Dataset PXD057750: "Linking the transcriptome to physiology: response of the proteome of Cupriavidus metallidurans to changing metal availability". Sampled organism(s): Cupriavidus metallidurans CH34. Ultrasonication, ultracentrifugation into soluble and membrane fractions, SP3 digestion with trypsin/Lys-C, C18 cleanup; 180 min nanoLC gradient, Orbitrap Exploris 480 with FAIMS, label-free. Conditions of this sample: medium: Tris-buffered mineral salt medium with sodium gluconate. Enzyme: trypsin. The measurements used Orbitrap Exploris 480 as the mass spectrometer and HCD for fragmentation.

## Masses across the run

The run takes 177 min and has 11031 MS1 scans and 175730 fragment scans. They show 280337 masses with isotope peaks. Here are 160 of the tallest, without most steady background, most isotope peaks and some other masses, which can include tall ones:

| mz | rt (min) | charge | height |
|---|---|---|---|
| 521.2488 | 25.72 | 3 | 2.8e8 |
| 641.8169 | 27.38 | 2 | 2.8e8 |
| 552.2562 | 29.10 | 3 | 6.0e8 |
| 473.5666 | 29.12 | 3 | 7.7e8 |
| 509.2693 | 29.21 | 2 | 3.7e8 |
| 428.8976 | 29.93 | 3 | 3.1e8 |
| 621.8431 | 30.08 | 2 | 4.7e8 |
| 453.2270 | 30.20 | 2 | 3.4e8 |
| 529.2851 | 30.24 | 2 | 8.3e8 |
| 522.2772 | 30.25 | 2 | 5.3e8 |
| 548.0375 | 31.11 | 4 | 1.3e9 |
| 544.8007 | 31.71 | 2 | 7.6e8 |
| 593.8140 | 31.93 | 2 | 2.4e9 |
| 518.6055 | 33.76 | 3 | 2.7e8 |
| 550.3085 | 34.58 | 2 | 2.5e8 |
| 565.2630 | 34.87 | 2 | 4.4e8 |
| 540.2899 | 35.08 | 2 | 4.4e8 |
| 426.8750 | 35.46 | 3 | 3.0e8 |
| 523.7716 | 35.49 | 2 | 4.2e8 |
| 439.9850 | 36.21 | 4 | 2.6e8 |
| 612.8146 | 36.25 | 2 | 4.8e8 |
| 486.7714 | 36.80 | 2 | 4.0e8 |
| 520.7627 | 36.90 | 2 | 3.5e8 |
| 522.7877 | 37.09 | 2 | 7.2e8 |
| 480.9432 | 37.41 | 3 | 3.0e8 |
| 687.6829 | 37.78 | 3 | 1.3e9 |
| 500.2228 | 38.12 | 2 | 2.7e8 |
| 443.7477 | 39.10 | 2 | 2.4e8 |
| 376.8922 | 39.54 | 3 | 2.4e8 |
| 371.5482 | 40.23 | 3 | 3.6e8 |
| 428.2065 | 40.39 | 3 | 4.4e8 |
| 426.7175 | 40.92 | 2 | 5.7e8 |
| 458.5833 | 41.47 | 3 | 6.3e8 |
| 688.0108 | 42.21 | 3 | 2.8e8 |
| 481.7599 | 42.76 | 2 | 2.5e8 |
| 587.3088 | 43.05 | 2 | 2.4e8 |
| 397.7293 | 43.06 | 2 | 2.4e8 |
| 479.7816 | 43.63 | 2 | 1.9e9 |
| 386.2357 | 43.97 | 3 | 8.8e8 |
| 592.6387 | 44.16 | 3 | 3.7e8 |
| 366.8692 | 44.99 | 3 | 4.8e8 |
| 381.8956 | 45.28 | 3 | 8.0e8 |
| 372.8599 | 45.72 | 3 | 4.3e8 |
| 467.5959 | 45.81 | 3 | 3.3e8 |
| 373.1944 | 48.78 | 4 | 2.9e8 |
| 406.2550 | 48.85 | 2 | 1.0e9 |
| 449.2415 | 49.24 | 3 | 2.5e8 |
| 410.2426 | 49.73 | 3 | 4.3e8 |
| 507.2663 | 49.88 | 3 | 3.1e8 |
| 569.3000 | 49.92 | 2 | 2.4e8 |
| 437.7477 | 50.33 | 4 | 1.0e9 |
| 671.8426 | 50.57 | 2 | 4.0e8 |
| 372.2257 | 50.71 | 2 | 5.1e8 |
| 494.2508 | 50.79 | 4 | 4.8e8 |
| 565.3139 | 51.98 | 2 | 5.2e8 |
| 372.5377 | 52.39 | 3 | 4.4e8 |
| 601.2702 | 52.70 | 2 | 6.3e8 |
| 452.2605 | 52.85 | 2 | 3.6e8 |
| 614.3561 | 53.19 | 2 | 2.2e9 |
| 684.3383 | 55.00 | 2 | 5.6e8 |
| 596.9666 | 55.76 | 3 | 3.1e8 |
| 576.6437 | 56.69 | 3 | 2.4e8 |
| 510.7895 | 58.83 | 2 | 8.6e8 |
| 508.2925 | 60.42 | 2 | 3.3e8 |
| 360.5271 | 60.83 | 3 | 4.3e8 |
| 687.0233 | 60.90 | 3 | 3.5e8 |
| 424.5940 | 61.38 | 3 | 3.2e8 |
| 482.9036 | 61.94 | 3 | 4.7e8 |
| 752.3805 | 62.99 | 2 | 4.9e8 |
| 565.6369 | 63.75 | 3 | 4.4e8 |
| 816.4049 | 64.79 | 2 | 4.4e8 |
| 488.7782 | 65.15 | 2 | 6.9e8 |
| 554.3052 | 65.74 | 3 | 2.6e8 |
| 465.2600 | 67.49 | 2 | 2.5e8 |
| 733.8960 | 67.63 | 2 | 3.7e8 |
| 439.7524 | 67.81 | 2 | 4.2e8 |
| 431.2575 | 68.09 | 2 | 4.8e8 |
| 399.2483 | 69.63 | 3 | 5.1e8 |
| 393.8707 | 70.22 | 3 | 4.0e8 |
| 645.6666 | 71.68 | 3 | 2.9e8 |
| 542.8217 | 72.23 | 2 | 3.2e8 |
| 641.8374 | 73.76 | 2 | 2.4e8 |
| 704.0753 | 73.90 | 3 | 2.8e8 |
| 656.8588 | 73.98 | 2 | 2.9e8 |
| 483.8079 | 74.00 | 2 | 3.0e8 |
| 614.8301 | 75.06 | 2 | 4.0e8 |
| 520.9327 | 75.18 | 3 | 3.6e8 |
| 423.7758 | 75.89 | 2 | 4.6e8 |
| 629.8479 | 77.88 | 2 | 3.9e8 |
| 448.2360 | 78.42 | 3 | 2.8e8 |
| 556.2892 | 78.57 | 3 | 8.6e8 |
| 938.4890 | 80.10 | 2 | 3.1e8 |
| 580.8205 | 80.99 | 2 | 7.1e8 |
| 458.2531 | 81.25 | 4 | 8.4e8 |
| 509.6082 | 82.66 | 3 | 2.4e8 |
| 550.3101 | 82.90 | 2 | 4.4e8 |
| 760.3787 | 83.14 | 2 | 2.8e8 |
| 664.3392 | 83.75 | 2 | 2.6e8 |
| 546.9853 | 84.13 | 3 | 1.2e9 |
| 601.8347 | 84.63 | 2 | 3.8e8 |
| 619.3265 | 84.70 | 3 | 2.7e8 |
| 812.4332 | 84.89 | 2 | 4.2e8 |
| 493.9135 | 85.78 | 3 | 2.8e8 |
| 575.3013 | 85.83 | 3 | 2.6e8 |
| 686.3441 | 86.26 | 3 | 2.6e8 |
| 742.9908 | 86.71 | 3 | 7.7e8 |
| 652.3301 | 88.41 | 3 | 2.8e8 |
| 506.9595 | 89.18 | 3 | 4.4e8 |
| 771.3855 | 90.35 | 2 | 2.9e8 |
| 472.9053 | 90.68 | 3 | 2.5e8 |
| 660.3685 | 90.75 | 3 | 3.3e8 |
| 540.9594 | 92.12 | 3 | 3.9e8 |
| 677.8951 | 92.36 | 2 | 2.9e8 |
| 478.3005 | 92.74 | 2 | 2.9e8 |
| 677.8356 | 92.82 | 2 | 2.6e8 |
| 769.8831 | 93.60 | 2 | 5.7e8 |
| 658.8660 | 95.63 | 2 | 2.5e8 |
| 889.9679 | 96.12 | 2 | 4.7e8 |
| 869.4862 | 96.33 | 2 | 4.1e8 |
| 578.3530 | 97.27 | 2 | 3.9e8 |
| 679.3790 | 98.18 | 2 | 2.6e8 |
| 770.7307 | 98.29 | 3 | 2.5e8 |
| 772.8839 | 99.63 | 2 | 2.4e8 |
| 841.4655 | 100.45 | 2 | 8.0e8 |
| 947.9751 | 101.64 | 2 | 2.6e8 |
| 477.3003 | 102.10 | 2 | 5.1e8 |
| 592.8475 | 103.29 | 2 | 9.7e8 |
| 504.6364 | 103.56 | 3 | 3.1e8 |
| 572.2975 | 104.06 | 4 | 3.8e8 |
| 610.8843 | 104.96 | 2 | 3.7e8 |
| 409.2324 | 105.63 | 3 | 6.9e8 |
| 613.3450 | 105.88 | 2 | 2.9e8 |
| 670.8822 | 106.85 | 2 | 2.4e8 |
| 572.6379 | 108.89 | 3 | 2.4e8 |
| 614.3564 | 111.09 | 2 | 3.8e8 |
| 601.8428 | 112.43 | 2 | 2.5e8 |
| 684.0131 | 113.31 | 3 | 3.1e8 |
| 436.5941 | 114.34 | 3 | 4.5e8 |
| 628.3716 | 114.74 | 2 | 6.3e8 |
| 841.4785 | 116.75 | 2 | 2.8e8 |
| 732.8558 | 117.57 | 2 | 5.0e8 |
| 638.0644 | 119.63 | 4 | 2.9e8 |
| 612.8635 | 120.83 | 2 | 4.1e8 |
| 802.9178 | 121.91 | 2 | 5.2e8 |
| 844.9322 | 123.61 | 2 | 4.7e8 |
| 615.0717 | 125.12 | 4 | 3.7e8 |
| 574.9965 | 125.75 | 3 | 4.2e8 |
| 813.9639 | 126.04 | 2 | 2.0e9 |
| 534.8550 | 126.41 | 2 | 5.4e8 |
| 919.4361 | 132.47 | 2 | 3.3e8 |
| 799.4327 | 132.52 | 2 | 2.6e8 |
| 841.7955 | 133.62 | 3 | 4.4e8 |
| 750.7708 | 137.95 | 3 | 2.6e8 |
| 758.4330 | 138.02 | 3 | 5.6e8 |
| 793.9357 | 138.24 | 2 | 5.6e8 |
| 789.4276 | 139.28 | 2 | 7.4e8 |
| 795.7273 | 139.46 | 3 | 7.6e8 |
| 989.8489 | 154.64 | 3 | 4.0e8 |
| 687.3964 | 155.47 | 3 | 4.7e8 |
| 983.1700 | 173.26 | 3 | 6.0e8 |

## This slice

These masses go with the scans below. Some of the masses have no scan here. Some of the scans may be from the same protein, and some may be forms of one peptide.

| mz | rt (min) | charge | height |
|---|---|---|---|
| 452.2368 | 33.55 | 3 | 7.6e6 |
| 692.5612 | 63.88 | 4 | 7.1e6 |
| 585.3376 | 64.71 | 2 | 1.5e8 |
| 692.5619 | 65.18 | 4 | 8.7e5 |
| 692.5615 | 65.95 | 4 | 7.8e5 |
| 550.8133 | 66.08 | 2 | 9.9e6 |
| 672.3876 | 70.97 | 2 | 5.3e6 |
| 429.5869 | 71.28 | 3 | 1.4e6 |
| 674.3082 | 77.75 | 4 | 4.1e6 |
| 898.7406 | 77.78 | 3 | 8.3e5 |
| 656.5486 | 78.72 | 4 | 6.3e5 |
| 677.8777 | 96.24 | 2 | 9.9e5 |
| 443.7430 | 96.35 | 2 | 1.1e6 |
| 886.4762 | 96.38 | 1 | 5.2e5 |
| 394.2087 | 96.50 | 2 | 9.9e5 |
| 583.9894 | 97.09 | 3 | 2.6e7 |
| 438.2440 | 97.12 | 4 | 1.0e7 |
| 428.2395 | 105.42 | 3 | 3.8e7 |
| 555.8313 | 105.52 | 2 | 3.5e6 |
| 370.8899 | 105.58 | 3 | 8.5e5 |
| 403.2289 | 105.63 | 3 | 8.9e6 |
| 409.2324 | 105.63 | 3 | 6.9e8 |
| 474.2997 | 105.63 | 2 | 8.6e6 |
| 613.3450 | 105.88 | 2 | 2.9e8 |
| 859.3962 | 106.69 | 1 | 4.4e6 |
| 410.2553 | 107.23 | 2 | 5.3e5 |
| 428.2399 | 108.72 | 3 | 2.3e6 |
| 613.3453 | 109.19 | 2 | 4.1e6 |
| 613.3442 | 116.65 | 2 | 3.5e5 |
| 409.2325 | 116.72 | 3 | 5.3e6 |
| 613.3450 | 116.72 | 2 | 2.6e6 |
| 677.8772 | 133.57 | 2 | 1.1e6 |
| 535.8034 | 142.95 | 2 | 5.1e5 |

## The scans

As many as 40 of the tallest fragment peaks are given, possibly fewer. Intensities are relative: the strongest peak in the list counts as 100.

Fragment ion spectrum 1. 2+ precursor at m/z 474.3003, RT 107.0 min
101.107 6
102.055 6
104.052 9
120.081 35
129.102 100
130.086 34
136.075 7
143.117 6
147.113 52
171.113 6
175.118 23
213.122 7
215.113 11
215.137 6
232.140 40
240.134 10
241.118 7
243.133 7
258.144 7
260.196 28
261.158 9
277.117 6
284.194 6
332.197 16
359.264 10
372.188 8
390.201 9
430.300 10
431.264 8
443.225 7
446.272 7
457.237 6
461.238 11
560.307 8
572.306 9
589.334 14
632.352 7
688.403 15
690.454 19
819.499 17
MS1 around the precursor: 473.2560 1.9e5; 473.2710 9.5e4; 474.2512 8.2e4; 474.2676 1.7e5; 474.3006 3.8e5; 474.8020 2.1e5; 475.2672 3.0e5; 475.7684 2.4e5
Best candidate: KEFLAVLK (prob. 99%)
Peaks accounted for:
129.102 → y1-H2O
147.113 → y1
120.081 → imm. F
130.086 → y1-NH3
260.196 → y2
690.454 → y6
819.499 → y7
332.197 → FLA internal
688.403 → b6
589.334 → b5
461.238 → EFLA internal
240.134 → b2-H2O
359.264 → y3
430.300 → y4
390.201 → EFL internal
261.158 → FL internal
572.306 → b5-NH3
431.264 → FLAV internal
241.118 → b2-NH3
258.144 → b2
101.107 → a1
284.194 → LAV internal
277.117 → EF internal
143.117 → AV-CO internal
171.113 → AV internal
102.055 → imm. E

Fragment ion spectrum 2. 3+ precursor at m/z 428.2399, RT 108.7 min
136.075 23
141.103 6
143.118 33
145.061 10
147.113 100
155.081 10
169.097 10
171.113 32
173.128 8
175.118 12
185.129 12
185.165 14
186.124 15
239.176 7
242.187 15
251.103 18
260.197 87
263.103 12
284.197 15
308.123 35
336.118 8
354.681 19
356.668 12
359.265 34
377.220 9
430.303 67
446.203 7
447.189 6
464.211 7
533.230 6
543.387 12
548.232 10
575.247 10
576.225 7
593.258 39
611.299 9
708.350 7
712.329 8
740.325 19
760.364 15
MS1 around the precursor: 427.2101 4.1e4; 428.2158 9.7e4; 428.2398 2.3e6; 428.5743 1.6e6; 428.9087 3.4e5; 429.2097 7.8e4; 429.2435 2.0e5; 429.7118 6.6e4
Relative to scan 1, this peptide measures about 335.11 Da heavier. The peaks in common include scan 1's y1, y2, y3 and y4. Shifted by that mass: that scan's b2 to 593.258 (b4 here).
Best candidate: (+57.02)-DYKEFLAVLK (prob. 60%) / DYK(+57.02)EFLAVLK (prob. 10%) / other (prob. 30%)
The peaks do not settle the modification site.
Peaks accounted for (top candidate):
147.113 → y1
260.197 → y2
430.303 → y4
593.258 → b4
308.123 → a2
359.265 → y3
143.118 → AV-CO internal
171.113 → AV internal
136.075 → imm. Y
740.325 → b5
242.187 → y2-H2O
284.197 → LAV internal
185.129 → LA internal
543.387 → y5
575.247 → b4-H2O
145.061 → a1
336.118 → b2
712.329 → a5
464.211 → b3
576.225 → b4-NH3
446.203 → b3-H2O
447.189 → b3-NH3

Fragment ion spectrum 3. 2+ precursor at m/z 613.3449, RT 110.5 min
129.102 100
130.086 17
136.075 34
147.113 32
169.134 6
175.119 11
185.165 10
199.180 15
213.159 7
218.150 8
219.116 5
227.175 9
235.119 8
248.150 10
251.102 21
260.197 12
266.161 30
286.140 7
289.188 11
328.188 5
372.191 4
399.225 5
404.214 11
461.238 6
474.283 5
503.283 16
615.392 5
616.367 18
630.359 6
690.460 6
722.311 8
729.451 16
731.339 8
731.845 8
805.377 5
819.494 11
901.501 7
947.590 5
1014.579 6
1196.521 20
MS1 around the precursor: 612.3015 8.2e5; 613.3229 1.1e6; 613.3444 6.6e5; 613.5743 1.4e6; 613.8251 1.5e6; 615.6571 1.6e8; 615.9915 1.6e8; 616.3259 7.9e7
Relative to scan 1, this peptide measures about 278.09 Da heavier. Recurring here: that scan's y1, y2, y6 and y7.
Best candidate: DYKEFLAVLK (prob. 99%)
Peaks accounted for:
129.102 → y1-H2O
136.075 → imm. Y
147.113 → y1
251.102 → a2
130.086 → y1-NH3
260.197 → y2
819.494 → y7
461.238 → EFLA internal
690.460 → y6
947.590 → y8

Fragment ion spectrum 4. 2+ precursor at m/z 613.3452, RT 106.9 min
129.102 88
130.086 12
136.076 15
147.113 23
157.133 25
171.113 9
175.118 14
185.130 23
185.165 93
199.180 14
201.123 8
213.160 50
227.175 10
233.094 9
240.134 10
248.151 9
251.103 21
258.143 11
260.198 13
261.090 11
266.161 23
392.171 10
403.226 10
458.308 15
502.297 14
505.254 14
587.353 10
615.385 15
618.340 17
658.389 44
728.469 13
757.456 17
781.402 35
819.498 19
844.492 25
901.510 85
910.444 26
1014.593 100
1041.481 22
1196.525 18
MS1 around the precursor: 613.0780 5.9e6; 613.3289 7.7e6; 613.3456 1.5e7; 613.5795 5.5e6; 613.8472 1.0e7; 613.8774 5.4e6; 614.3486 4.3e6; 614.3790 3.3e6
The same precursor as scan 3, but 4 min earlier. Recurring here: scan 3's y1, y2 and y7.
Best candidate: DYKEFLAVLK (prob. 90%)
Peaks accounted for:
129.102 → y1-H2O
147.113 → y1
251.103 → a2
819.498 → y7
136.076 → imm. Y
260.198 → y2
130.086 → y1-NH3
261.090 → b2-H2O
Apparently also in the isolation window: LVLGSVAEAVIR/2 at m/z 613.88, with y1 175.118, b2 213.160, y4 458.308, y5 587.353, y6 658.389, y7 757.456, y8 844.492, y9 901.510, y10 1014.593

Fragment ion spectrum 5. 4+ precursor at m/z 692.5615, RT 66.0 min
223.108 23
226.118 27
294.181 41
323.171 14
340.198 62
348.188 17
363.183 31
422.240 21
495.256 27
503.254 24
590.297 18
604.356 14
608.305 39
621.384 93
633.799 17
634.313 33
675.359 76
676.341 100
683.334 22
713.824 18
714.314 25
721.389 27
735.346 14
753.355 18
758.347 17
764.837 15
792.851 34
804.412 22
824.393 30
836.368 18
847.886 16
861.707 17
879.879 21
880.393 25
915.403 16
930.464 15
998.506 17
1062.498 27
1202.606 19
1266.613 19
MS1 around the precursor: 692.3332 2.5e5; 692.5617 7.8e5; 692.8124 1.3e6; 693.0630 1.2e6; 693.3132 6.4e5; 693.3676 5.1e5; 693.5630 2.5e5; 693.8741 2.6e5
Best candidate: ANPGK(+57.02)YSYASSGTC(+57.02)GFGHM(+15.99)LGEQFK (prob. 45%) / (+57.02)-ANPGKYSYASSGTC(+57.02)GFGHM(+15.99)LGEQFK (prob. 20%) / other (prob. 35%)
The peaks do not settle the modification site.
Peaks accounted for (top candidate):
340.198 → PGK(+57.02) internal
294.181 → y2
608.305 → y5
792.851 → y14++
1062.498 → y9
721.389 → y6
503.254 → y8++
422.240 → y3
879.879 → y16++
1266.613 → y11
753.355 → PGK(+57.02)YSY internal
836.368 → y15++
590.297 → y5-H2O
713.824 → y12++
998.506 → y9-CH4SO
758.347 → b7-NH3
633.799 → y11++
847.886 → y16-CH4SO++
915.403 → y17++

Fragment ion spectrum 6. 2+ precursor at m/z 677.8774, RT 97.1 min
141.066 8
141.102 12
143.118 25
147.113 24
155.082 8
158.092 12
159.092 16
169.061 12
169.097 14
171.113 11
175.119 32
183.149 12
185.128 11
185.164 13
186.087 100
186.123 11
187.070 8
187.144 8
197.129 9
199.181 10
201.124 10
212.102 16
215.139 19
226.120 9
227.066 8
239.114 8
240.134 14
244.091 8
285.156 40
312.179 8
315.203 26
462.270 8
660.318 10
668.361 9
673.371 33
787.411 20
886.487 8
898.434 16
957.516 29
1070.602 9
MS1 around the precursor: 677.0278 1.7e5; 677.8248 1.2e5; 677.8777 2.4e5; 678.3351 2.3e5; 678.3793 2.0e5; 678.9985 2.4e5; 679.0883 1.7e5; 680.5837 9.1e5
Best candidate: ANVIAVNPNFPAK (prob. 99%)
Peaks accounted for:
186.087 → b2
285.156 → b3
673.371 → y6
957.516 → y9
315.203 → y3
143.118 → AV-CO internal
147.113 → y1
787.411 → y7
212.102 → NP internal
169.097 → PA internal
141.102 → PA-CO internal
169.061 → b2-NH3
158.092 → a2
185.128 → IA internal
171.113 → AV internal
201.124 → y2-NH3
1070.602 → y10
886.487 → y8
462.270 → y4

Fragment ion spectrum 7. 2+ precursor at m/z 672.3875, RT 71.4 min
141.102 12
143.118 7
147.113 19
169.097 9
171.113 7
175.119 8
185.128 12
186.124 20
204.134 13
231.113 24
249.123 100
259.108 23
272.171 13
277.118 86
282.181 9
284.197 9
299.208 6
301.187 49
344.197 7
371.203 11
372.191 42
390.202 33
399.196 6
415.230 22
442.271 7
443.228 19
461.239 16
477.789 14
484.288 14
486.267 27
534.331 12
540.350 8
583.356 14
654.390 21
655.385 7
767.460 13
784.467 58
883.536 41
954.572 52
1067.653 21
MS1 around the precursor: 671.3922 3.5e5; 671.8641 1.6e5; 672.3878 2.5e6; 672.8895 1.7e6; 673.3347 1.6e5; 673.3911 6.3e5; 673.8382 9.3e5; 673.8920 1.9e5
Best candidate: EFLAVLK(+57.02)ANPGK (prob. 75%) / other (prob. 25%)
Peaks accounted for:
249.123 → a2
277.118 → b2
784.467 → y7
954.572 → y9
301.187 → y3
372.191 → b3-H2O
883.536 → y8
390.202 → b3
486.267 → y5
259.108 → b2-H2O
415.230 → y4
1067.653 → y10
186.124 → y2-H2O
443.228 → b4-H2O
147.113 → y1
461.239 → b4
484.288 → LK(+57.02)AN internal
477.789 → y9++
204.134 → y2
534.331 → y10++
185.128 → LA internal
371.203 → K(+57.02)AN internal
284.197 → LAV internal
442.271 → y8++
143.118 → AV-CO internal
655.385 → b6-H2O
171.113 → AV internal
299.208 → LK(+57.02) internal

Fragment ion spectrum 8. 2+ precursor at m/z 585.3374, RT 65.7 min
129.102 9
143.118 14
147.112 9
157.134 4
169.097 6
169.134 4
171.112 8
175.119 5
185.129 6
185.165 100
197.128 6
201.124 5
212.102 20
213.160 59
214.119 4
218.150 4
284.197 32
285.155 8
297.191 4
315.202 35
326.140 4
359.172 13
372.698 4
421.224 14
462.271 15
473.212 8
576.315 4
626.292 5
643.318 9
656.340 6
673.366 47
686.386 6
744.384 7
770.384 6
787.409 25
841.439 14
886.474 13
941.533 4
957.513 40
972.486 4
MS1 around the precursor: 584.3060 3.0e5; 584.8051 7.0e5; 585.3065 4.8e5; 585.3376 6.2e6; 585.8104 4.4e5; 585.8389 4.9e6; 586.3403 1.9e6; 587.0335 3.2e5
Against scan 6, the neutral mass is about 185.08 Da lighter. Shared peaks include that scan's y1, y3, y4, y6, y7, y8 and y9.
Best candidate: VIAVNPNFPAK (prob. 99%)
Peaks accounted for:
185.165 → a2
213.160 → b2
673.366 → y6
957.513 → y9
315.202 → y3
284.197 → b3
787.409 → y7
212.102 → NP internal
462.271 → y4
143.118 → AV-CO internal
359.172 → PNF internal
886.474 → y8
129.102 → y1-H2O
147.112 → y1
171.112 → AV internal
285.155 → AVN internal
473.212 → NPNF internal
185.129 → IA internal
169.097 → PA internal
656.340 → y6-NH3
770.384 → y7-NH3
201.124 → y2-NH3
218.150 → y2
214.119 → VN internal
576.315 → y5
157.134 → IA-CO internal
297.191 → y3-H2O

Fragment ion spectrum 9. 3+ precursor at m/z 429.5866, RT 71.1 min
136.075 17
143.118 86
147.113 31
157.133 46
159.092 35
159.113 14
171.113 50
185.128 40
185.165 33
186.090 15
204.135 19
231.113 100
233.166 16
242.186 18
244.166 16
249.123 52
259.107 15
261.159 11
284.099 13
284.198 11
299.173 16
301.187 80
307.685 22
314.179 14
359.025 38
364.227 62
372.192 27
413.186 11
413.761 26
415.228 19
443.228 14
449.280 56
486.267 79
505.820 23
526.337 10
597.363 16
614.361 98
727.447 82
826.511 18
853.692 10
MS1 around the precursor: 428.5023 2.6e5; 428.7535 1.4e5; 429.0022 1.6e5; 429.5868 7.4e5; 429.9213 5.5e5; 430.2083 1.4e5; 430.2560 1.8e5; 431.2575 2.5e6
Best candidate: EFLAVLKANPGK (prob. 99%)
Peaks accounted for:
614.361 → y6
143.118 → AV-CO internal
727.447 → y7
301.187 → y3
486.267 → y5
364.227 → y7++
449.280 → y9++
249.123 → a2
171.113 → AV internal
157.133 → LA-CO internal
185.128 → LA internal
147.113 → y1
372.192 → b3-H2O
413.761 → y8++
505.820 → y10++
307.685 → y6++
204.135 → y2
415.228 → y4
242.186 → LK internal
826.511 → y8
299.173 → y6-NH3++
233.166 → FL-CO internal
259.107 → b2-H2O
443.228 → b4-H2O
261.159 → FL internal
284.198 → LAV internal

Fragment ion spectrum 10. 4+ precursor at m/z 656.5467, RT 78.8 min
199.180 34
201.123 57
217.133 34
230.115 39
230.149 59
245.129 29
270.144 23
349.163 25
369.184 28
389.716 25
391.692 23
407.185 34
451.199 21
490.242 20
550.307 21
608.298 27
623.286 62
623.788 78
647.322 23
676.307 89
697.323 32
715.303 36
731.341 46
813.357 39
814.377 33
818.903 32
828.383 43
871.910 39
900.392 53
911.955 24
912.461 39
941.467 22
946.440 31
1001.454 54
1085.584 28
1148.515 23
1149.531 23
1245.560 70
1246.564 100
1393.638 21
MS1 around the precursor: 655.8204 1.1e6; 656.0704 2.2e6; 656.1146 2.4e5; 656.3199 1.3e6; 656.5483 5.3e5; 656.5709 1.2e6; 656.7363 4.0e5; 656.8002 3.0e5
Best candidate: NPGKYSYASSGTC(+57.02)GFGHMLGEQFK (prob. 50%) / other (prob. 50%)
Peaks accounted for:
1246.564 → y23-NH3++
828.383 → y15++
608.298 → y5
647.322 → b6

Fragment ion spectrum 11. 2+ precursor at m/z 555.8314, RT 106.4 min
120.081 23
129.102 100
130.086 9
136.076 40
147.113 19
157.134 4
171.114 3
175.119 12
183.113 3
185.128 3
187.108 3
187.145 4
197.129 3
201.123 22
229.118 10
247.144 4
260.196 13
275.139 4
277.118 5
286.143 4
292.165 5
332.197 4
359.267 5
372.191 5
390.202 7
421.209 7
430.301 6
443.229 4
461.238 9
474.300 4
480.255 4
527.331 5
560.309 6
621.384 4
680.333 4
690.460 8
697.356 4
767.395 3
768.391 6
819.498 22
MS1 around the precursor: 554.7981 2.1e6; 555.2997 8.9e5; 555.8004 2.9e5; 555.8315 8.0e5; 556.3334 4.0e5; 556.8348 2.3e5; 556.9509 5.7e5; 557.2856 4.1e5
Relative to scan 3, the neutral mass is about 115.03 Da lighter. Recurring here: scan 3's y1, y2, y6 and y7.
Best candidate: YKEFLAVLK (prob. 99%)
Peaks accounted for:
129.102 → y1-H2O
136.076 → imm. Y
120.081 → imm. F
819.498 → y7
147.113 → y1
260.196 → y2
461.238 → EFLA internal
130.086 → y1-NH3
690.460 → y6
421.209 → b3
390.202 → EFL internal
430.301 → y4
292.165 → b2
277.118 → EF internal
372.191 → EFL-H2O internal
359.267 → y3
474.300 → y8++
332.197 → FLA internal
275.139 → b2-NH3
157.134 → LA-CO internal
185.128 → LA internal
171.114 → AV internal

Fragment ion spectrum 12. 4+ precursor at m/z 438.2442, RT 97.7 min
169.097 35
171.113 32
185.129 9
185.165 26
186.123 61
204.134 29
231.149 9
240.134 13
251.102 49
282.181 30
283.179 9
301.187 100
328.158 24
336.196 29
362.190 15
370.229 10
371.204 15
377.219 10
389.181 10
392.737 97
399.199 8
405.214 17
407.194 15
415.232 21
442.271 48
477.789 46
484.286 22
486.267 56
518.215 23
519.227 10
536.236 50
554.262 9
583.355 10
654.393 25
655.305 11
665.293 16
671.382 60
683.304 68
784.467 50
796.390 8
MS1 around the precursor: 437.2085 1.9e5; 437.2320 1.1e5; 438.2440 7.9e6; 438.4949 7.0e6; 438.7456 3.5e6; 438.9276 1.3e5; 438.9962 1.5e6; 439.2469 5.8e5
Compared with scan 9, this peptide measures about 463.21 Da heavier. Shared peaks include that scan's y2, y3, y4 and y5.
Best candidate: DYKEFLAVLK(+57.02)ANPGK (prob. 90%)
Peaks accounted for:
301.187 → y3
392.737 → y7++
683.304 → b5
186.123 → y2-H2O
671.382 → y6
486.267 → y5
536.236 → b4
784.467 → y7
251.102 → a2
442.271 → y8++
477.789 → y9++
171.113 → AV internal
204.134 → y2
336.196 → y6++
484.286 → LK(+57.02)AN internal
415.232 → y4
405.214 → KEF internal
665.293 → b5-H2O
407.194 → b3
371.204 → K(+57.02)AN internal
655.305 → a5
389.181 → b3-H2O
185.129 → LA internal
283.179 → y3-H2O
796.390 → b6

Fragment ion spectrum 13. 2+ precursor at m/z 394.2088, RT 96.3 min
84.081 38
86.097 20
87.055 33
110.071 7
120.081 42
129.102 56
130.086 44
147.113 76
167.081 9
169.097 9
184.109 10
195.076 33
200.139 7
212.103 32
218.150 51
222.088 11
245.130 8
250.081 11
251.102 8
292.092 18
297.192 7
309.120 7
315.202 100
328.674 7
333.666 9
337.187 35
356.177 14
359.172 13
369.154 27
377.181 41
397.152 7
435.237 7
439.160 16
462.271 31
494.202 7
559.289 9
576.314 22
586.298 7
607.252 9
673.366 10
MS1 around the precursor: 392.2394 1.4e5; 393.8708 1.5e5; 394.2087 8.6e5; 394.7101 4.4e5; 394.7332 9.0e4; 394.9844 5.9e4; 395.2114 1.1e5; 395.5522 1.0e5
Compared with scan 8, the neutral mass is about 382.26 Da lighter. The peaks in common include scan 8's y1, y2, y3, y4, y5 and y6.
Best candidate: NPNFPAK (prob. 99%)
Peaks accounted for:
315.202 → y3
147.113 → y1
129.102 → y1-H2O
218.150 → y2
130.086 → y1-NH3
120.081 → imm. F
84.081 → imm. K-NH3
337.187 → y6++
87.055 → a1
195.076 → b2-NH3
212.103 → b2
462.271 → y4
576.314 → y5
359.172 → PNF internal
184.109 → a2
673.366 → y6
169.097 → PA internal
559.289 → y5-NH3
245.130 → FP internal
297.192 → y3-H2O
200.139 → y2-H2O
328.674 → y6-NH3++
309.120 → b3-NH3

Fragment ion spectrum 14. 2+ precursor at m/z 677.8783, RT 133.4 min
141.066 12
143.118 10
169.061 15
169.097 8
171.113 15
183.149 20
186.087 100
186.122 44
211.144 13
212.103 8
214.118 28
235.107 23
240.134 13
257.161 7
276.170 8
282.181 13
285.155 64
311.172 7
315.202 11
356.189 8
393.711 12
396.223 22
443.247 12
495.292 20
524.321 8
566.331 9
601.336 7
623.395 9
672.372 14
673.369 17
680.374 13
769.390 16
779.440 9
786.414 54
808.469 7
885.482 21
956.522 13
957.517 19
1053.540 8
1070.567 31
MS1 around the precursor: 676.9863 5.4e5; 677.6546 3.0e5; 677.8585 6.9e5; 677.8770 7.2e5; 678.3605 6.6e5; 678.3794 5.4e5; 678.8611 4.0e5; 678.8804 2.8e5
The same precursor as scan 6, but 36 min later. Shared peaks include that scan's b2, b3, y3, y6 and y9.
Best candidate: ANVIAVNPNFPAK (prob. 99%)
Peaks accounted for:
186.087 → b2
285.155 → b3
957.517 → y9
673.369 → y6
169.061 → b2-NH3
315.202 → y3
779.440 → b8
257.161 → a3
311.172 → VNP internal

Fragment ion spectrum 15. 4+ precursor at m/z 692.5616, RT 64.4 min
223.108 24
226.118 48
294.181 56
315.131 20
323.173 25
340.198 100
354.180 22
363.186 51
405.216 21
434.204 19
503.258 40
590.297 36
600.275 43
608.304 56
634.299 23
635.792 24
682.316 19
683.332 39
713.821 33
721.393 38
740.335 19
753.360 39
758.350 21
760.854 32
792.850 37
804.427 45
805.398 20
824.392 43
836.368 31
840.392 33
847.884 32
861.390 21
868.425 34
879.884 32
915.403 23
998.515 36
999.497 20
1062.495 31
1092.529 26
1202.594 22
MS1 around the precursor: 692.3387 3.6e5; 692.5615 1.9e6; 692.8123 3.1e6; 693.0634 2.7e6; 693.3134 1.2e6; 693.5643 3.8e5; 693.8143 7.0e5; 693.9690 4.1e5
Best candidate: ANPGK(+57.02)YSYASSGTC(+57.02)GFGHM(+15.99)LGEQFK (prob. 25%) / (+57.02)-ANPGKYSYASSGTC(+57.02)GFGHM(+15.99)LGEQFK (prob. 10%) / other (prob. 65%)
The peaks do not settle the modification site.
Peaks accounted for (top candidate):
340.198 → PGK(+57.02) internal
608.304 → y5
294.181 → y2
804.427 → y7-CH4SO
753.360 → PGK(+57.02)YSY internal
721.393 → y6
792.850 → y14++
590.297 → y5-H2O
868.425 → y7
713.821 → y12++
879.884 → y16++
760.854 → y14-CH4SO++
847.884 → y16-CH4SO++
836.368 → y15++
1062.495 → y9
915.403 → y17++
1202.594 → y11-CH4SO
861.390 → y23+++
405.216 → y3-NH3
758.350 → b7-NH3
315.131 → GEQ internal

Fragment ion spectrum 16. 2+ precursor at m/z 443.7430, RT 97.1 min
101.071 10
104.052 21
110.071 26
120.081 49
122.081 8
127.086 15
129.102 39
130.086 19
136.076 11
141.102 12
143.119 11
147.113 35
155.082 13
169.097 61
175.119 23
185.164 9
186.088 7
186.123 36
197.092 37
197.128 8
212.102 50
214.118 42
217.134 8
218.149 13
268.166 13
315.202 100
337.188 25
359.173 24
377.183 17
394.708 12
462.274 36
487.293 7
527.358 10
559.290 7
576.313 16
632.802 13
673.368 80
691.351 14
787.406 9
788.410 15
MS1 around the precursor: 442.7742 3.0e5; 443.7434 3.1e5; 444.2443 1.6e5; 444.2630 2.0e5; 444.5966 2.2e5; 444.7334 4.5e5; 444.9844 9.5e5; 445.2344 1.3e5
Against scan 13, the neutral mass is about 99.07 Da heavier. The peaks in common include that scan's y1, y2, y3, y4, y5, y6 and y6++.
Best candidate: VNPNFPAK (prob. 99%)
Peaks accounted for:
315.202 → y3
673.368 → y6
169.097 → PA internal
212.102 → NP internal
120.081 → imm. F
214.118 → b2
129.102 → y1-H2O
197.092 → b2-NH3
186.123 → a2
462.274 → y4
147.113 → y1
337.188 → y6++
359.173 → PNF internal
130.086 → y1-NH3
576.313 → y5
218.149 → y2
141.102 → PA-CO internal
787.406 → y7
559.290 → y5-NH3

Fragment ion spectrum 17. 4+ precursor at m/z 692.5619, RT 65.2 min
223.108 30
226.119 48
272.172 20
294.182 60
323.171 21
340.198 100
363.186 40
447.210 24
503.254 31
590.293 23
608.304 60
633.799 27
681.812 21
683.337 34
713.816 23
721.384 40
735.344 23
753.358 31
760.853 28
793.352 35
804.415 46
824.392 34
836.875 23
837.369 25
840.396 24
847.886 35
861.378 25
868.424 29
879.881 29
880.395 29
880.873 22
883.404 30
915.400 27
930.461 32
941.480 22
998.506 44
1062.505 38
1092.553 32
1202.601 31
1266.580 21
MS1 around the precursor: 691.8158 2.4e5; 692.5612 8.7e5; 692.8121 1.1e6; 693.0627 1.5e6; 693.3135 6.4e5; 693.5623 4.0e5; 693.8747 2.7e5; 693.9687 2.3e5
Best candidate: ANPGK(+57.02)YSYASSGTC(+57.02)GFGHM(+15.99)LGEQFK (prob. 25%) / (+57.02)-ANPGKYSYASSGTC(+57.02)GFGHM(+15.99)LGEQFK (prob. 10%) / other (prob. 65%)
The peaks do not settle the modification site.
Peaks accounted for (top candidate):
340.198 → PGK(+57.02) internal
294.182 → y2
608.304 → y5
998.506 → y9-CH4SO
721.384 → y6
1062.505 → y9
847.886 → y16-CH4SO++
753.358 → PGK(+57.02)YSY internal
1202.601 → y11-CH4SO
883.404 → y17-CH4SO++
868.424 → y7
879.881 → y16++
915.400 → y17++
633.799 → y11++
861.378 → y23+++
713.816 → y12++
590.293 → y5-H2O
941.480 → y8-CH4SO
681.812 → y12-CH4SO++
1266.580 → y11

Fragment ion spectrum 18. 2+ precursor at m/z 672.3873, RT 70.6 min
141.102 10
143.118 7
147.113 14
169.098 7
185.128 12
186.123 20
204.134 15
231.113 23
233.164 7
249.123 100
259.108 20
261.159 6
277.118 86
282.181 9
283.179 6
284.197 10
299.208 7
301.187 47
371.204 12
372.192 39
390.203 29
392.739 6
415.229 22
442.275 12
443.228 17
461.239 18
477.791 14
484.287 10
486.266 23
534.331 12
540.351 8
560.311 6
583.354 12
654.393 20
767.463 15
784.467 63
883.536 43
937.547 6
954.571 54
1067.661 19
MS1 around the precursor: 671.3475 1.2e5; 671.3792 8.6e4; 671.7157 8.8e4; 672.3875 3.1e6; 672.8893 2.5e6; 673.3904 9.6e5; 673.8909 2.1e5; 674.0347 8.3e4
Relative to scan 9, the neutral mass is about 57.02 Da heavier. Recurring here: scan 9's y1, y2, y3, y4 and y5. Moved by the same mass, divided by the ion's charge: scan 9's y7 to 784.467, y7++ to 392.739, y8 to 883.536, y8++ to 442.275, y9++ to 477.791.
Best candidate: EFLAVLK(+57.02)ANPGK (prob. 75%) / other (prob. 25%)
Peaks accounted for:
249.123 → a2
277.118 → b2
784.467 → y7
954.571 → y9
301.187 → y3
883.536 → y8
372.192 → b3-H2O
390.203 → b3
486.266 → y5
415.229 → y4
186.123 → y2-H2O
259.108 → b2-H2O
1067.661 → y10
461.239 → b4
443.228 → b4-H2O
204.134 → y2
477.791 → y9++
147.113 → y1
442.275 → y8++
371.204 → K(+57.02)AN internal
185.128 → LA internal
534.331 → y10++
284.197 → LAV internal
484.287 → LK(+57.02)AN internal
233.164 → FL-CO internal
299.208 → LK(+57.02) internal
937.547 → y9-NH3
392.739 → y7++
261.159 → FL internal
283.179 → y3-H2O
560.311 → b5

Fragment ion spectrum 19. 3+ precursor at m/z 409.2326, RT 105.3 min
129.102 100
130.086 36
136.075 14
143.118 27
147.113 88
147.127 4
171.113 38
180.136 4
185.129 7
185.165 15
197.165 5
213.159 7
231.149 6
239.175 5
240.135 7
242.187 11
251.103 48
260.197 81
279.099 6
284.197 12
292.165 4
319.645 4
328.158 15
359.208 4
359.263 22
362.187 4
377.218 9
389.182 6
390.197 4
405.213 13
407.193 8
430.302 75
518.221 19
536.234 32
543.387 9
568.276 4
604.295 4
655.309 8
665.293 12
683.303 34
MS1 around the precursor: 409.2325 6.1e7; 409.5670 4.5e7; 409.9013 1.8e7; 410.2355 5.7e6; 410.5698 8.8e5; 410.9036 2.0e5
Against scan 11, this peptide measures about 115.03 Da heavier. The peaks in common include that scan's y1, y2, y3 and y4. Shifted by that mass: that scan's b2 to 407.193 (b3 here), b3 to 536.234 (b4 here).
Best candidate: DYKEFLAVLK (prob. 99%)
Peaks accounted for:
129.102 → y1-H2O
147.113 → y1
260.197 → y2
430.302 → y4
251.103 → a2
171.113 → AV internal
130.086 → y1-NH3
683.303 → b5
536.234 → b4
143.118 → AV-CO internal
359.263 → y3
518.221 → b4-H2O
185.165 → VL-CO internal
136.075 → imm. Y
405.213 → KEF internal
284.197 → LAV internal
665.293 → b5-H2O
242.187 → y2-H2O
543.387 → y5
655.309 → a5
407.193 → b3
213.159 → VL internal
185.129 → LA internal
389.182 → b3-H2O
279.099 → b2
180.136 → y3++
292.165 → YK internal
568.276 → YKEF internal

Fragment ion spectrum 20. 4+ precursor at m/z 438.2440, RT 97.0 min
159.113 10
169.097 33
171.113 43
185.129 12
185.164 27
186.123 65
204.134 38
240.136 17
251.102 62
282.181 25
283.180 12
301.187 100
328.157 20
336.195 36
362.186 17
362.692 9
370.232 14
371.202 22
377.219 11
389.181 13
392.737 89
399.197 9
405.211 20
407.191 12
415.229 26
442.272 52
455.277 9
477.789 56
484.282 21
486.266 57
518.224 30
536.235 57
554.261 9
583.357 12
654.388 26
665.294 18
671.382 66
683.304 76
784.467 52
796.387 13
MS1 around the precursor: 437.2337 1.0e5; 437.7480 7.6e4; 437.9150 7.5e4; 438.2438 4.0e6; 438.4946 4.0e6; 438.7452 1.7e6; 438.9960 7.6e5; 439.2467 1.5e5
The same precursor as scan 12. Recurring here: that scan's y4, y5, y6, y6++, y7, y7++, y8++ and y9++.
Best candidate: DYKEFLAVLK(+57.02)ANPGK (prob. 90%)
Peaks accounted for:
301.187 → y3
392.737 → y7++
683.304 → b5
671.382 → y6
186.123 → y2-H2O
251.102 → a2
536.235 → b4
486.266 → y5
477.789 → y9++
442.272 → y8++
784.467 → y7
171.113 → AV internal
204.134 → y2
336.195 → y6++
518.224 → b4-H2O
415.229 → y4
371.202 → K(+57.02)AN internal
405.211 → KEF internal
665.294 → b5-H2O
389.181 → b3-H2O
796.387 → b6
407.191 → b3
185.129 → LA internal

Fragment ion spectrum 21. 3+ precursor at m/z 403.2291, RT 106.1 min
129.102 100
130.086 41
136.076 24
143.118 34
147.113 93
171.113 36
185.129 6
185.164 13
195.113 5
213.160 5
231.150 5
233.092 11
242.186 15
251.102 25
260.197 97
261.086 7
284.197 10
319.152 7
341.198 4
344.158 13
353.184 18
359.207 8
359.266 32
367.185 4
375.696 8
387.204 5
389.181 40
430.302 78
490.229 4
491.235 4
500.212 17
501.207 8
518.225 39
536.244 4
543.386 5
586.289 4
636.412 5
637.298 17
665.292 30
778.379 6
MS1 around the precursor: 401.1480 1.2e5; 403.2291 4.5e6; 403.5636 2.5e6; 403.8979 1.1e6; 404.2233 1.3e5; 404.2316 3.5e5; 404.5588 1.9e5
Compared with scan 19, the neutral mass is about 18.01 Da lighter. Shared peaks include scan 19's y1, y2, y3, y4 and y5. Shifted by that mass: scan 19's b2 to 261.086, b3 to 389.181, b4 to 518.225, b5 to 665.292.
Best candidate: D(-18.01)YKEFLAVLK (prob. 75%) / DYKE(-18.01)FLAVLK (prob. 10%)
The peaks do not settle the modification site.
Peaks accounted for (top candidate):
129.102 → y1-H2O
260.197 → y2
147.113 → y1
430.302 → y4
130.086 → y1-NH3
389.181 → b3
518.225 → b4
171.113 → AV internal
143.118 → AV-CO internal
359.266 → y3
665.292 → b5
251.102 → b4-NH3++
136.076 → imm. Y
637.298 → a5
500.212 → b4-H2O
242.186 → y2-H2O
185.164 → VL-CO internal
233.092 → a2
284.197 → LAV internal
261.086 → b2
185.129 → LA internal
778.379 → b6
213.160 → VL internal
543.386 → y5
490.229 → a4

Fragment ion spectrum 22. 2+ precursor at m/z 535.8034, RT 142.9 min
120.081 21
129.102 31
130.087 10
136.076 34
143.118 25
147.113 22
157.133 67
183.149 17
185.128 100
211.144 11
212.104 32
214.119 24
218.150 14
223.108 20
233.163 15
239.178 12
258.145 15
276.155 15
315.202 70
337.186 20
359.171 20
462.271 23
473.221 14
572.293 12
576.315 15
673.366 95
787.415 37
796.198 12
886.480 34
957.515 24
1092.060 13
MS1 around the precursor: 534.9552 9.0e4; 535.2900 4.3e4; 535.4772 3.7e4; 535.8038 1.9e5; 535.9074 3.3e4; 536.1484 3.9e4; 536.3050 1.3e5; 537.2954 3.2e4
Against scan 8, the neutral mass is about 99.07 Da lighter. Shared peaks include scan 8's y2, y3, y4, y5, y6, y7, y8 and y9. Shifted by that mass: scan 8's b3 to 185.128 (b2 here).
Best candidate: IAVNPNFPAK (prob. 99%)
Peaks accounted for:
185.128 → b2
673.366 → y6
315.202 → y3
157.133 → a2
787.415 → y7
886.480 → y8
212.104 → NP internal
129.102 → y1-H2O
957.515 → y9
214.119 → VN internal
462.271 → y4
147.113 → y1
120.081 → imm. F
337.186 → y6++
359.171 → PNF internal
576.315 → y5
218.150 → y2
130.087 → y1-NH3

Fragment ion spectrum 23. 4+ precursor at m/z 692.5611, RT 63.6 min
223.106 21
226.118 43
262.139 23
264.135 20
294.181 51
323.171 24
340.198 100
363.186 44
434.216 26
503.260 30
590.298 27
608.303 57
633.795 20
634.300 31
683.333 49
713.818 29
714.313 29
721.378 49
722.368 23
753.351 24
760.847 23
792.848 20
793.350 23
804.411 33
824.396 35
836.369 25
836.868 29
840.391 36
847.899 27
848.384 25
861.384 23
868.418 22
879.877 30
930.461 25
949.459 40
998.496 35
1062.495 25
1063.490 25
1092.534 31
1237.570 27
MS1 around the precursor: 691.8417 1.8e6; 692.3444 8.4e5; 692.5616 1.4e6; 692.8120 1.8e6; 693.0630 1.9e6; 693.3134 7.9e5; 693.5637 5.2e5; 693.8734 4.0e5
Best candidate: ANPGK(+57.02)YSYASSGTC(+57.02)GFGHM(+15.99)LGEQFK (prob. 30%) / (+57.02)-ANPGKYSYASSGTC(+57.02)GFGHM(+15.99)LGEQFK (prob. 10%) / other (prob. 60%)
The peaks do not settle the modification site.
Peaks accounted for (top candidate):
340.198 → PGK(+57.02) internal
608.303 → y5
294.181 → y2
721.378 → y6
998.496 → y9-CH4SO
634.300 → y11++ isotope
503.260 → PGK(+57.02)Y internal
879.877 → y16++
714.313 → y12++ isotope
713.818 → y12++
836.868 → y15++ isotope
590.298 → y5-H2O
1063.490 → y9 isotope
1062.495 → y9
836.369 → y15++
753.351 → PGK(+57.02)YSY internal
760.847 → y14-CH4SO++
861.384 → y23+++
793.350 → y14++ isotope
868.418 → y7
633.795 → y11++
792.848 → y14++

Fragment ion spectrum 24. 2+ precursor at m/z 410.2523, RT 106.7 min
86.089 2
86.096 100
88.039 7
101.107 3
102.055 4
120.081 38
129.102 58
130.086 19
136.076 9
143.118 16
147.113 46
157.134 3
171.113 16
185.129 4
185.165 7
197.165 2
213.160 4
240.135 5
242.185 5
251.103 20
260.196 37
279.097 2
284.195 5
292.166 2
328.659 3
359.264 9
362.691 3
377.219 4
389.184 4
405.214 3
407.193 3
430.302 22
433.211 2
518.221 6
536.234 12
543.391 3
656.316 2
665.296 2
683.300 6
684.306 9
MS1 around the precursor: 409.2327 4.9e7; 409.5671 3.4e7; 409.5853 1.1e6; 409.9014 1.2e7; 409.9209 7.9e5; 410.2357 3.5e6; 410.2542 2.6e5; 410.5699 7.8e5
Compared with scan 1, this peptide measures about 128.10 Da lighter. Shared peaks include scan 1's y1, y2, y3 and y4.
Best candidate: EFLAVLK (prob. 98%)
Peaks accounted for:
86.096 → imm. L/I
129.102 → y1-H2O
147.113 → y1
120.081 → imm. F
260.196 → y2
430.302 → y4
130.086 → y1-NH3
171.113 → AV internal
143.118 → AV-CO internal
359.264 → y3
185.165 → VL-CO internal
242.185 → y2-H2O
284.195 → LAV internal
102.055 → a1
185.129 → LA internal
213.160 → VL internal
101.107 → imm. K
157.134 → LA-CO internal
543.391 → y5

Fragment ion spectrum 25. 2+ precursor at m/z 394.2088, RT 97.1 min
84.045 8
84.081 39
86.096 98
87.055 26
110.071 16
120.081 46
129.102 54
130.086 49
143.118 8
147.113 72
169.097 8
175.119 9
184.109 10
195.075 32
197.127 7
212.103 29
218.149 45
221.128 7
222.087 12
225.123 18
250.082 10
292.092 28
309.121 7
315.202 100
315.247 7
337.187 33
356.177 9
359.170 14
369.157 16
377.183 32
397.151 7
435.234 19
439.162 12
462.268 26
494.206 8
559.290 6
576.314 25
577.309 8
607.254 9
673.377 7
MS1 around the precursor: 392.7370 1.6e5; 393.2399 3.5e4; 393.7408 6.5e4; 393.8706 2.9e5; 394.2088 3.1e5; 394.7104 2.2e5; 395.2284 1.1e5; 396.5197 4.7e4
The same precursor as scan 13. Shared peaks include that scan's b2, y1, y2, y3, y4, y5 and y6++.
Best candidate: NPNFPAK (prob. 99%)
Peaks accounted for:
315.202 → y3
147.113 → y1
129.102 → y1-H2O
130.086 → y1-NH3
120.081 → imm. F
218.149 → y2
84.081 → imm. K-NH3
337.187 → y6++
195.075 → b2-NH3
212.103 → b2
87.055 → a1
462.268 → y4
576.314 → y5
359.170 → PNF internal
184.109 → a2
169.097 → PA internal
309.121 → b3-NH3
559.290 → y5-NH3

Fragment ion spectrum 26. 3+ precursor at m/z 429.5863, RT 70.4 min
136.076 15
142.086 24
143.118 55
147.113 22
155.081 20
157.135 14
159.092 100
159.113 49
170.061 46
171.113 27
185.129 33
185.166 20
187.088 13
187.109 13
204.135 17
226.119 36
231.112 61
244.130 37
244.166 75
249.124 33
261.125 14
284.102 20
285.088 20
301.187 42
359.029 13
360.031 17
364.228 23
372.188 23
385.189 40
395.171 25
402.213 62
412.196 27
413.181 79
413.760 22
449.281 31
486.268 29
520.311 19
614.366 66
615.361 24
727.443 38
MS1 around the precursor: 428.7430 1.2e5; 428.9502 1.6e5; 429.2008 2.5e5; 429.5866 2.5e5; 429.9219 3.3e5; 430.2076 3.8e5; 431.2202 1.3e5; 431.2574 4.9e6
The same precursor as scan 9. Shared peaks include scan 9's y2, y3, y5, y6, y7, y7++, y8++ and y9++.
Best candidate: EFLAVLKANPGK (prob. 99%)
Peaks accounted for:
614.366 → y6
301.187 → y3
727.443 → y7
249.124 → a2
449.281 → y9++
486.268 → y5
364.228 → y7++
372.188 → b3-H2O
147.113 → y1
413.760 → y8++
204.135 → y2
187.109 → y2-NH3

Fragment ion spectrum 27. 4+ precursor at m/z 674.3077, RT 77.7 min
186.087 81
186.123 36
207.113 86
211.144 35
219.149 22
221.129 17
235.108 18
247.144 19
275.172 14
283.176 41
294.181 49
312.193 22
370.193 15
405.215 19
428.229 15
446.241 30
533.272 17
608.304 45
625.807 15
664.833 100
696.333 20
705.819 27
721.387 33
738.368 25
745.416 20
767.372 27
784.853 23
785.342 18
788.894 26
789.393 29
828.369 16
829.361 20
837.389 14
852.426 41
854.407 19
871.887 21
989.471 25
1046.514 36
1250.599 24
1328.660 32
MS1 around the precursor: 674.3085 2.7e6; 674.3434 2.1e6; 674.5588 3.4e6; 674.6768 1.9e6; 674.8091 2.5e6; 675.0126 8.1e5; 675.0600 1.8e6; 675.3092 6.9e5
Best candidate: ANPGKYSYASSGTC(+57.02)GFGHMLGEQFK (prob. 99%)
Peaks accounted for:
186.087 → b2
294.181 → y2
608.304 → y5
852.426 → y7
283.176 → PGK internal
1046.514 → y9
721.387 → y6
446.241 → PGKY internal
705.819 → y12++
1250.599 → y11
784.853 → y14++
871.887 → y16++
696.333 → PGKYSY internal
405.215 → y3-NH3
533.272 → y4-H2O
828.369 → y15++
625.807 → y11++

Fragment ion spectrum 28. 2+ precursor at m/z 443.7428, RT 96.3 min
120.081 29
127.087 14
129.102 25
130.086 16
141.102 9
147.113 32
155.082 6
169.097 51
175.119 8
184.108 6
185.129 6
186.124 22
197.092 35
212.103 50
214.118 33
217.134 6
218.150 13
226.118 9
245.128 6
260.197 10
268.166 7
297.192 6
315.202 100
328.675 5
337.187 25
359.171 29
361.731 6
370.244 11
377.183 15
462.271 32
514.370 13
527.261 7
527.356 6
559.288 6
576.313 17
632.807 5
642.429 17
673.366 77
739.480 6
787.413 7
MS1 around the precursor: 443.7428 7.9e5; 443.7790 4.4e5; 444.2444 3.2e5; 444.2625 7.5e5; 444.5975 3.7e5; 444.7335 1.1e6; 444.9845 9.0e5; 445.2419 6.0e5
Same precursor as scan 16. Shared peaks include that scan's y1, y2, y3, y4, y5, y6, y6++ and y7.
Best candidate: VNPNFPAK (prob. 99%)
Peaks accounted for:
315.202 → y3
673.366 → y6
169.097 → PA internal
212.103 → NP internal
197.092 → b2-NH3
214.118 → b2
462.271 → y4
147.113 → y1
120.081 → imm. F
359.171 → PNF internal
129.102 → y1-H2O
337.187 → y6++
186.124 → a2
576.313 → y5
130.086 → y1-NH3
218.150 → y2
141.102 → PA-CO internal
527.261 → PNFPA internal
787.413 → y7
217.134 → FP-CO internal
184.108 → NP-CO internal
297.192 → y3-H2O
559.288 → y5-NH3
245.128 → FP internal
328.675 → y6-NH3++

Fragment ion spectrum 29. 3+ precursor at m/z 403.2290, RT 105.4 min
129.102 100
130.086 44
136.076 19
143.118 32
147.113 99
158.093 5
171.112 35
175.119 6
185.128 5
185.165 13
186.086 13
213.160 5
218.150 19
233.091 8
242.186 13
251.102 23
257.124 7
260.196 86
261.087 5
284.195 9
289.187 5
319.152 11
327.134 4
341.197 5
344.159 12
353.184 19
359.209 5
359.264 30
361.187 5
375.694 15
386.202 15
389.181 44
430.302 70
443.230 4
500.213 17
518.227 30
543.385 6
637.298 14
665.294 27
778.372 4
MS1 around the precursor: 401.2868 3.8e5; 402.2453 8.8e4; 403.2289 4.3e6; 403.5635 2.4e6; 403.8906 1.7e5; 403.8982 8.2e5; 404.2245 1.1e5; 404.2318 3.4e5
Relative to scan 19, the neutral mass is about 18.01 Da lighter. The peaks in common include that scan's y1, y2, y3, y4 and y5. Moved by the same mass: scan 19's b2 to 261.087, b3 to 389.181, b4 to 518.227, b5 to 665.294.
Best candidate: D(-18.01)YKEFLAVLK (prob. 75%) / DYKE(-18.01)FLAVLK (prob. 10%)
The peaks do not settle the modification site.
Peaks accounted for (top candidate):
129.102 → y1-H2O
147.113 → y1
260.196 → y2
430.302 → y4
389.181 → b3
130.086 → y1-NH3
171.112 → AV internal
143.118 → AV-CO internal
518.227 → b4
359.264 → y3
665.294 → b5
251.102 → b4-NH3++
136.076 → imm. Y
500.213 → b4-H2O
637.298 → a5
185.165 → VL-CO internal
186.086 → b3-H2O++
242.186 → y2-H2O
284.195 → LAV internal
233.091 → a2
543.385 → y5
361.187 → a3
185.128 → LA internal
213.160 → VL internal
261.087 → b2
778.372 → b6

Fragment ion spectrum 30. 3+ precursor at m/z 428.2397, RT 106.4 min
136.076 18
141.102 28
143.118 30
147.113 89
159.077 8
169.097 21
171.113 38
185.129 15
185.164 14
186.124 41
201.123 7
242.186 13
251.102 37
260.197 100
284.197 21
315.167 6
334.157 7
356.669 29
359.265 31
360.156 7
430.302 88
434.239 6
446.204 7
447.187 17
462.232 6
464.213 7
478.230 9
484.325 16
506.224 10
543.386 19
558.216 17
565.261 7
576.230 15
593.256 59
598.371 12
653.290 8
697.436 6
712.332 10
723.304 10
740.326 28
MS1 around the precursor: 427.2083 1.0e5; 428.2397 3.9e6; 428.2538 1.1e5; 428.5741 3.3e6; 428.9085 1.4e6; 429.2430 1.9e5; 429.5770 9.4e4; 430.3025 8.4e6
Best candidate: DYK(+57.02)EFLAVLK (prob. 50%) / (+57.02)-DYKEFLAVLK (prob. 20%) / other (prob. 30%)
The peaks do not settle the modification site.
Peaks accounted for (top candidate):
260.197 → y2
147.113 → y1
430.302 → y4
593.256 → b4
171.113 → AV internal
251.102 → a2
359.265 → y3
143.118 → AV-CO internal
740.326 → b5
284.197 → LAV internal
543.386 → y5
136.076 → imm. Y
447.187 → b3-NH3
576.230 → b4-NH3
185.129 → LA internal
242.186 → y2-H2O
723.304 → b5-NH3
712.332 → a5
478.230 → YK(+57.02)E internal
464.213 → b3
446.204 → b3-H2O
565.261 → a4
315.167 → K(+57.02)E internal
462.232 → K(+57.02)EF internal

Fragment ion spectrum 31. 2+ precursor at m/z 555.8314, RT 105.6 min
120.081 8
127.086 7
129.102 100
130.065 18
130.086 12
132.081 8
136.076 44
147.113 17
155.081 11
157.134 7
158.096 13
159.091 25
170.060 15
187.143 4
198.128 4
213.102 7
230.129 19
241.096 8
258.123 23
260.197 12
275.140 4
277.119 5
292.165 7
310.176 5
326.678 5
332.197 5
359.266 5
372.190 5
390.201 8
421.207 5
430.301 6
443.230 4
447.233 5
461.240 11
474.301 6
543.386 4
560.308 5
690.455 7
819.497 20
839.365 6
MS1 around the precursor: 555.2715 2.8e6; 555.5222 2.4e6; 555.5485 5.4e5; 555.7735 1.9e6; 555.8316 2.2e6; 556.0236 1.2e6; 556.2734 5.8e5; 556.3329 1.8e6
Same precursor as scan 11. Recurring here: that scan's b3, y1, y2, y3, y4, y6, y7 and y8++.
Best candidate: YKEFLAVLK (prob. 99%)
Peaks accounted for:
129.102 → y1-H2O
136.076 → imm. Y
819.497 → y7
147.113 → y1
130.086 → y1-NH3
260.197 → y2
461.240 → EFLA internal
120.081 → imm. F
390.201 → EFL internal
690.455 → y6
292.165 → b2
474.301 → y8++
430.301 → y4
372.190 → EFL-H2O internal
359.266 → y3
421.207 → b3
332.197 → FLA internal
275.140 → b2-NH3
543.386 → y5

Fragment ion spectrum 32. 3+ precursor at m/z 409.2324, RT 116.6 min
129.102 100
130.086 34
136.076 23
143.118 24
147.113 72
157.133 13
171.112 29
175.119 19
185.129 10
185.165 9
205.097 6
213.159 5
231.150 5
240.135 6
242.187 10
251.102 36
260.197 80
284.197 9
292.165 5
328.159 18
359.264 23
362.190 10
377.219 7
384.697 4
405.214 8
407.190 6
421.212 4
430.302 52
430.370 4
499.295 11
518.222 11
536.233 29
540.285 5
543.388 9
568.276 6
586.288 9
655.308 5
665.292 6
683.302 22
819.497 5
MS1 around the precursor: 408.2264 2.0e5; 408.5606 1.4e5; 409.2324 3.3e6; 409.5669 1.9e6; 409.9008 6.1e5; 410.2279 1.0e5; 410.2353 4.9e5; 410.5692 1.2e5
The same neutral mass as scan 3, at another charge, but 6 min later. Recurring here: scan 3's y1, y2 and y7.
Best candidate: DYKEFLAVLK (prob. 99%)
Peaks accounted for:
129.102 → y1-H2O
260.197 → y2
147.113 → y1
430.302 → y4
251.102 → a2
130.086 → y1-NH3
536.233 → b4
171.112 → AV internal
143.118 → AV-CO internal
359.264 → y3
136.076 → imm. Y
683.302 → b5
157.133 → LA-CO internal
518.222 → b4-H2O
185.129 → LA internal
242.187 → y2-H2O
543.388 → y5
185.165 → VL-CO internal
284.197 → LAV internal
405.214 → KEF internal
665.292 → b5-H2O
407.190 → b3
568.276 → YKEF internal
540.285 → b9++
292.165 → YK internal
819.497 → y7
213.159 → VL internal
655.308 → a5

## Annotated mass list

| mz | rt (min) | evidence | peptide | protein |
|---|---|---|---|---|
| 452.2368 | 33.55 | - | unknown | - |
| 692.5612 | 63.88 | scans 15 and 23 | ANPGK(+57.02)YSYASSGTC(+57.02)GFGHM(+15.99)LGEQFK (only a guess) | bug, if the peptide is right |
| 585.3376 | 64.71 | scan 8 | VIAVNPNFPAK | bug |
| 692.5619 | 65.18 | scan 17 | ANPGK(+57.02)YSYASSGTC(+57.02)GFGHM(+15.99)LGEQFK (only a guess) | bug, if the peptide is right |
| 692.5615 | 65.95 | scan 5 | ANPGK(+57.02)YSYASSGTC(+57.02)GFGHM(+15.99)LGEQFK (only a guess) | bug, if the peptide is right |
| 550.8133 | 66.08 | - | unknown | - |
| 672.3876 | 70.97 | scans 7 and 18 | EFLAVLK(+57.02)ANPGK (uncertain) | bug, if the peptide is right |
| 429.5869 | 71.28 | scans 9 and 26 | EFLAVLKANPGK | bug |
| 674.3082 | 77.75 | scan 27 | ANPGKYSYASSGTC(+57.02)GFGHMLGEQFK | bug |
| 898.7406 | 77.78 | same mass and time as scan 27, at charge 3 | ANPGKYSYASSGTC(+57.02)GFGHMLGEQFK | bug |
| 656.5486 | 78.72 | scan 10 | NPGKYSYASSGTC(+57.02)GFGHMLGEQFK (uncertain) | bug, if the peptide is right |
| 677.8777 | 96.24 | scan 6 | ANVIAVNPNFPAK | bug |
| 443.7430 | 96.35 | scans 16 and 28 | VNPNFPAK | bug |
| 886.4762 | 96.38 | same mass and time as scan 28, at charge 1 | VNPNFPAK | bug |
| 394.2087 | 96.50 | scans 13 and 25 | NPNFPAK | bug |
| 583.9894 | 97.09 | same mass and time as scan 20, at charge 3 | DYKEFLAVLK(+57.02)ANPGK | bug |
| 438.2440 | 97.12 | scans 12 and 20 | DYKEFLAVLK(+57.02)ANPGK | bug |
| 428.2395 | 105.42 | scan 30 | DYK(+57.02)EFLAVLK (only a guess) | bug, if the peptide is right |
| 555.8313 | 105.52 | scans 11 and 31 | YKEFLAVLK | bug |
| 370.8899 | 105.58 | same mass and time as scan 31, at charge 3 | YKEFLAVLK | bug |
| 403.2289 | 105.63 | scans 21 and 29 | D(-18.01)YKEFLAVLK (site uncertain) | bug |
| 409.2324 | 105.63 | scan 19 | DYKEFLAVLK | bug |
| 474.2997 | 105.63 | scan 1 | KEFLAVLK | bug |
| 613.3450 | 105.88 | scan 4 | DYKEFLAVLK | bug |
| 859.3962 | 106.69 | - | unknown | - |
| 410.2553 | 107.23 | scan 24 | EFLAVLK | bug |
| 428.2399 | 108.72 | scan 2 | (+57.02)-DYKEFLAVLK (uncertain) | bug, if the peptide is right |
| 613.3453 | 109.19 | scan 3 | DYKEFLAVLK | bug |
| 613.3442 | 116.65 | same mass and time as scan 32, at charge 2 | DYKEFLAVLK | bug |
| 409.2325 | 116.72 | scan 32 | DYKEFLAVLK | bug |
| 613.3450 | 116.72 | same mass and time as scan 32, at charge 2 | DYKEFLAVLK | bug |
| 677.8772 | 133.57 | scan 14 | ANVIAVNPNFPAK | bug |
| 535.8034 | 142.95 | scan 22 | IAVNPNFPAK | bug |

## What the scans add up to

- Scans 1, 3, 4, 6, 8, 9, 11, 12, 13, 14, 16, 19, 20, 21, 22, 24, 25, 26, 27, 28, 29, 31 and 32: 12 peptides of Extra-cytoplasmic Solute Receptor protein (bug, Q1LR19). These scans cover residues 127-174 of its 326 residues. Scans 2, 5, 7, 10, 15, 17, 18, 23 and 30 may belong here too.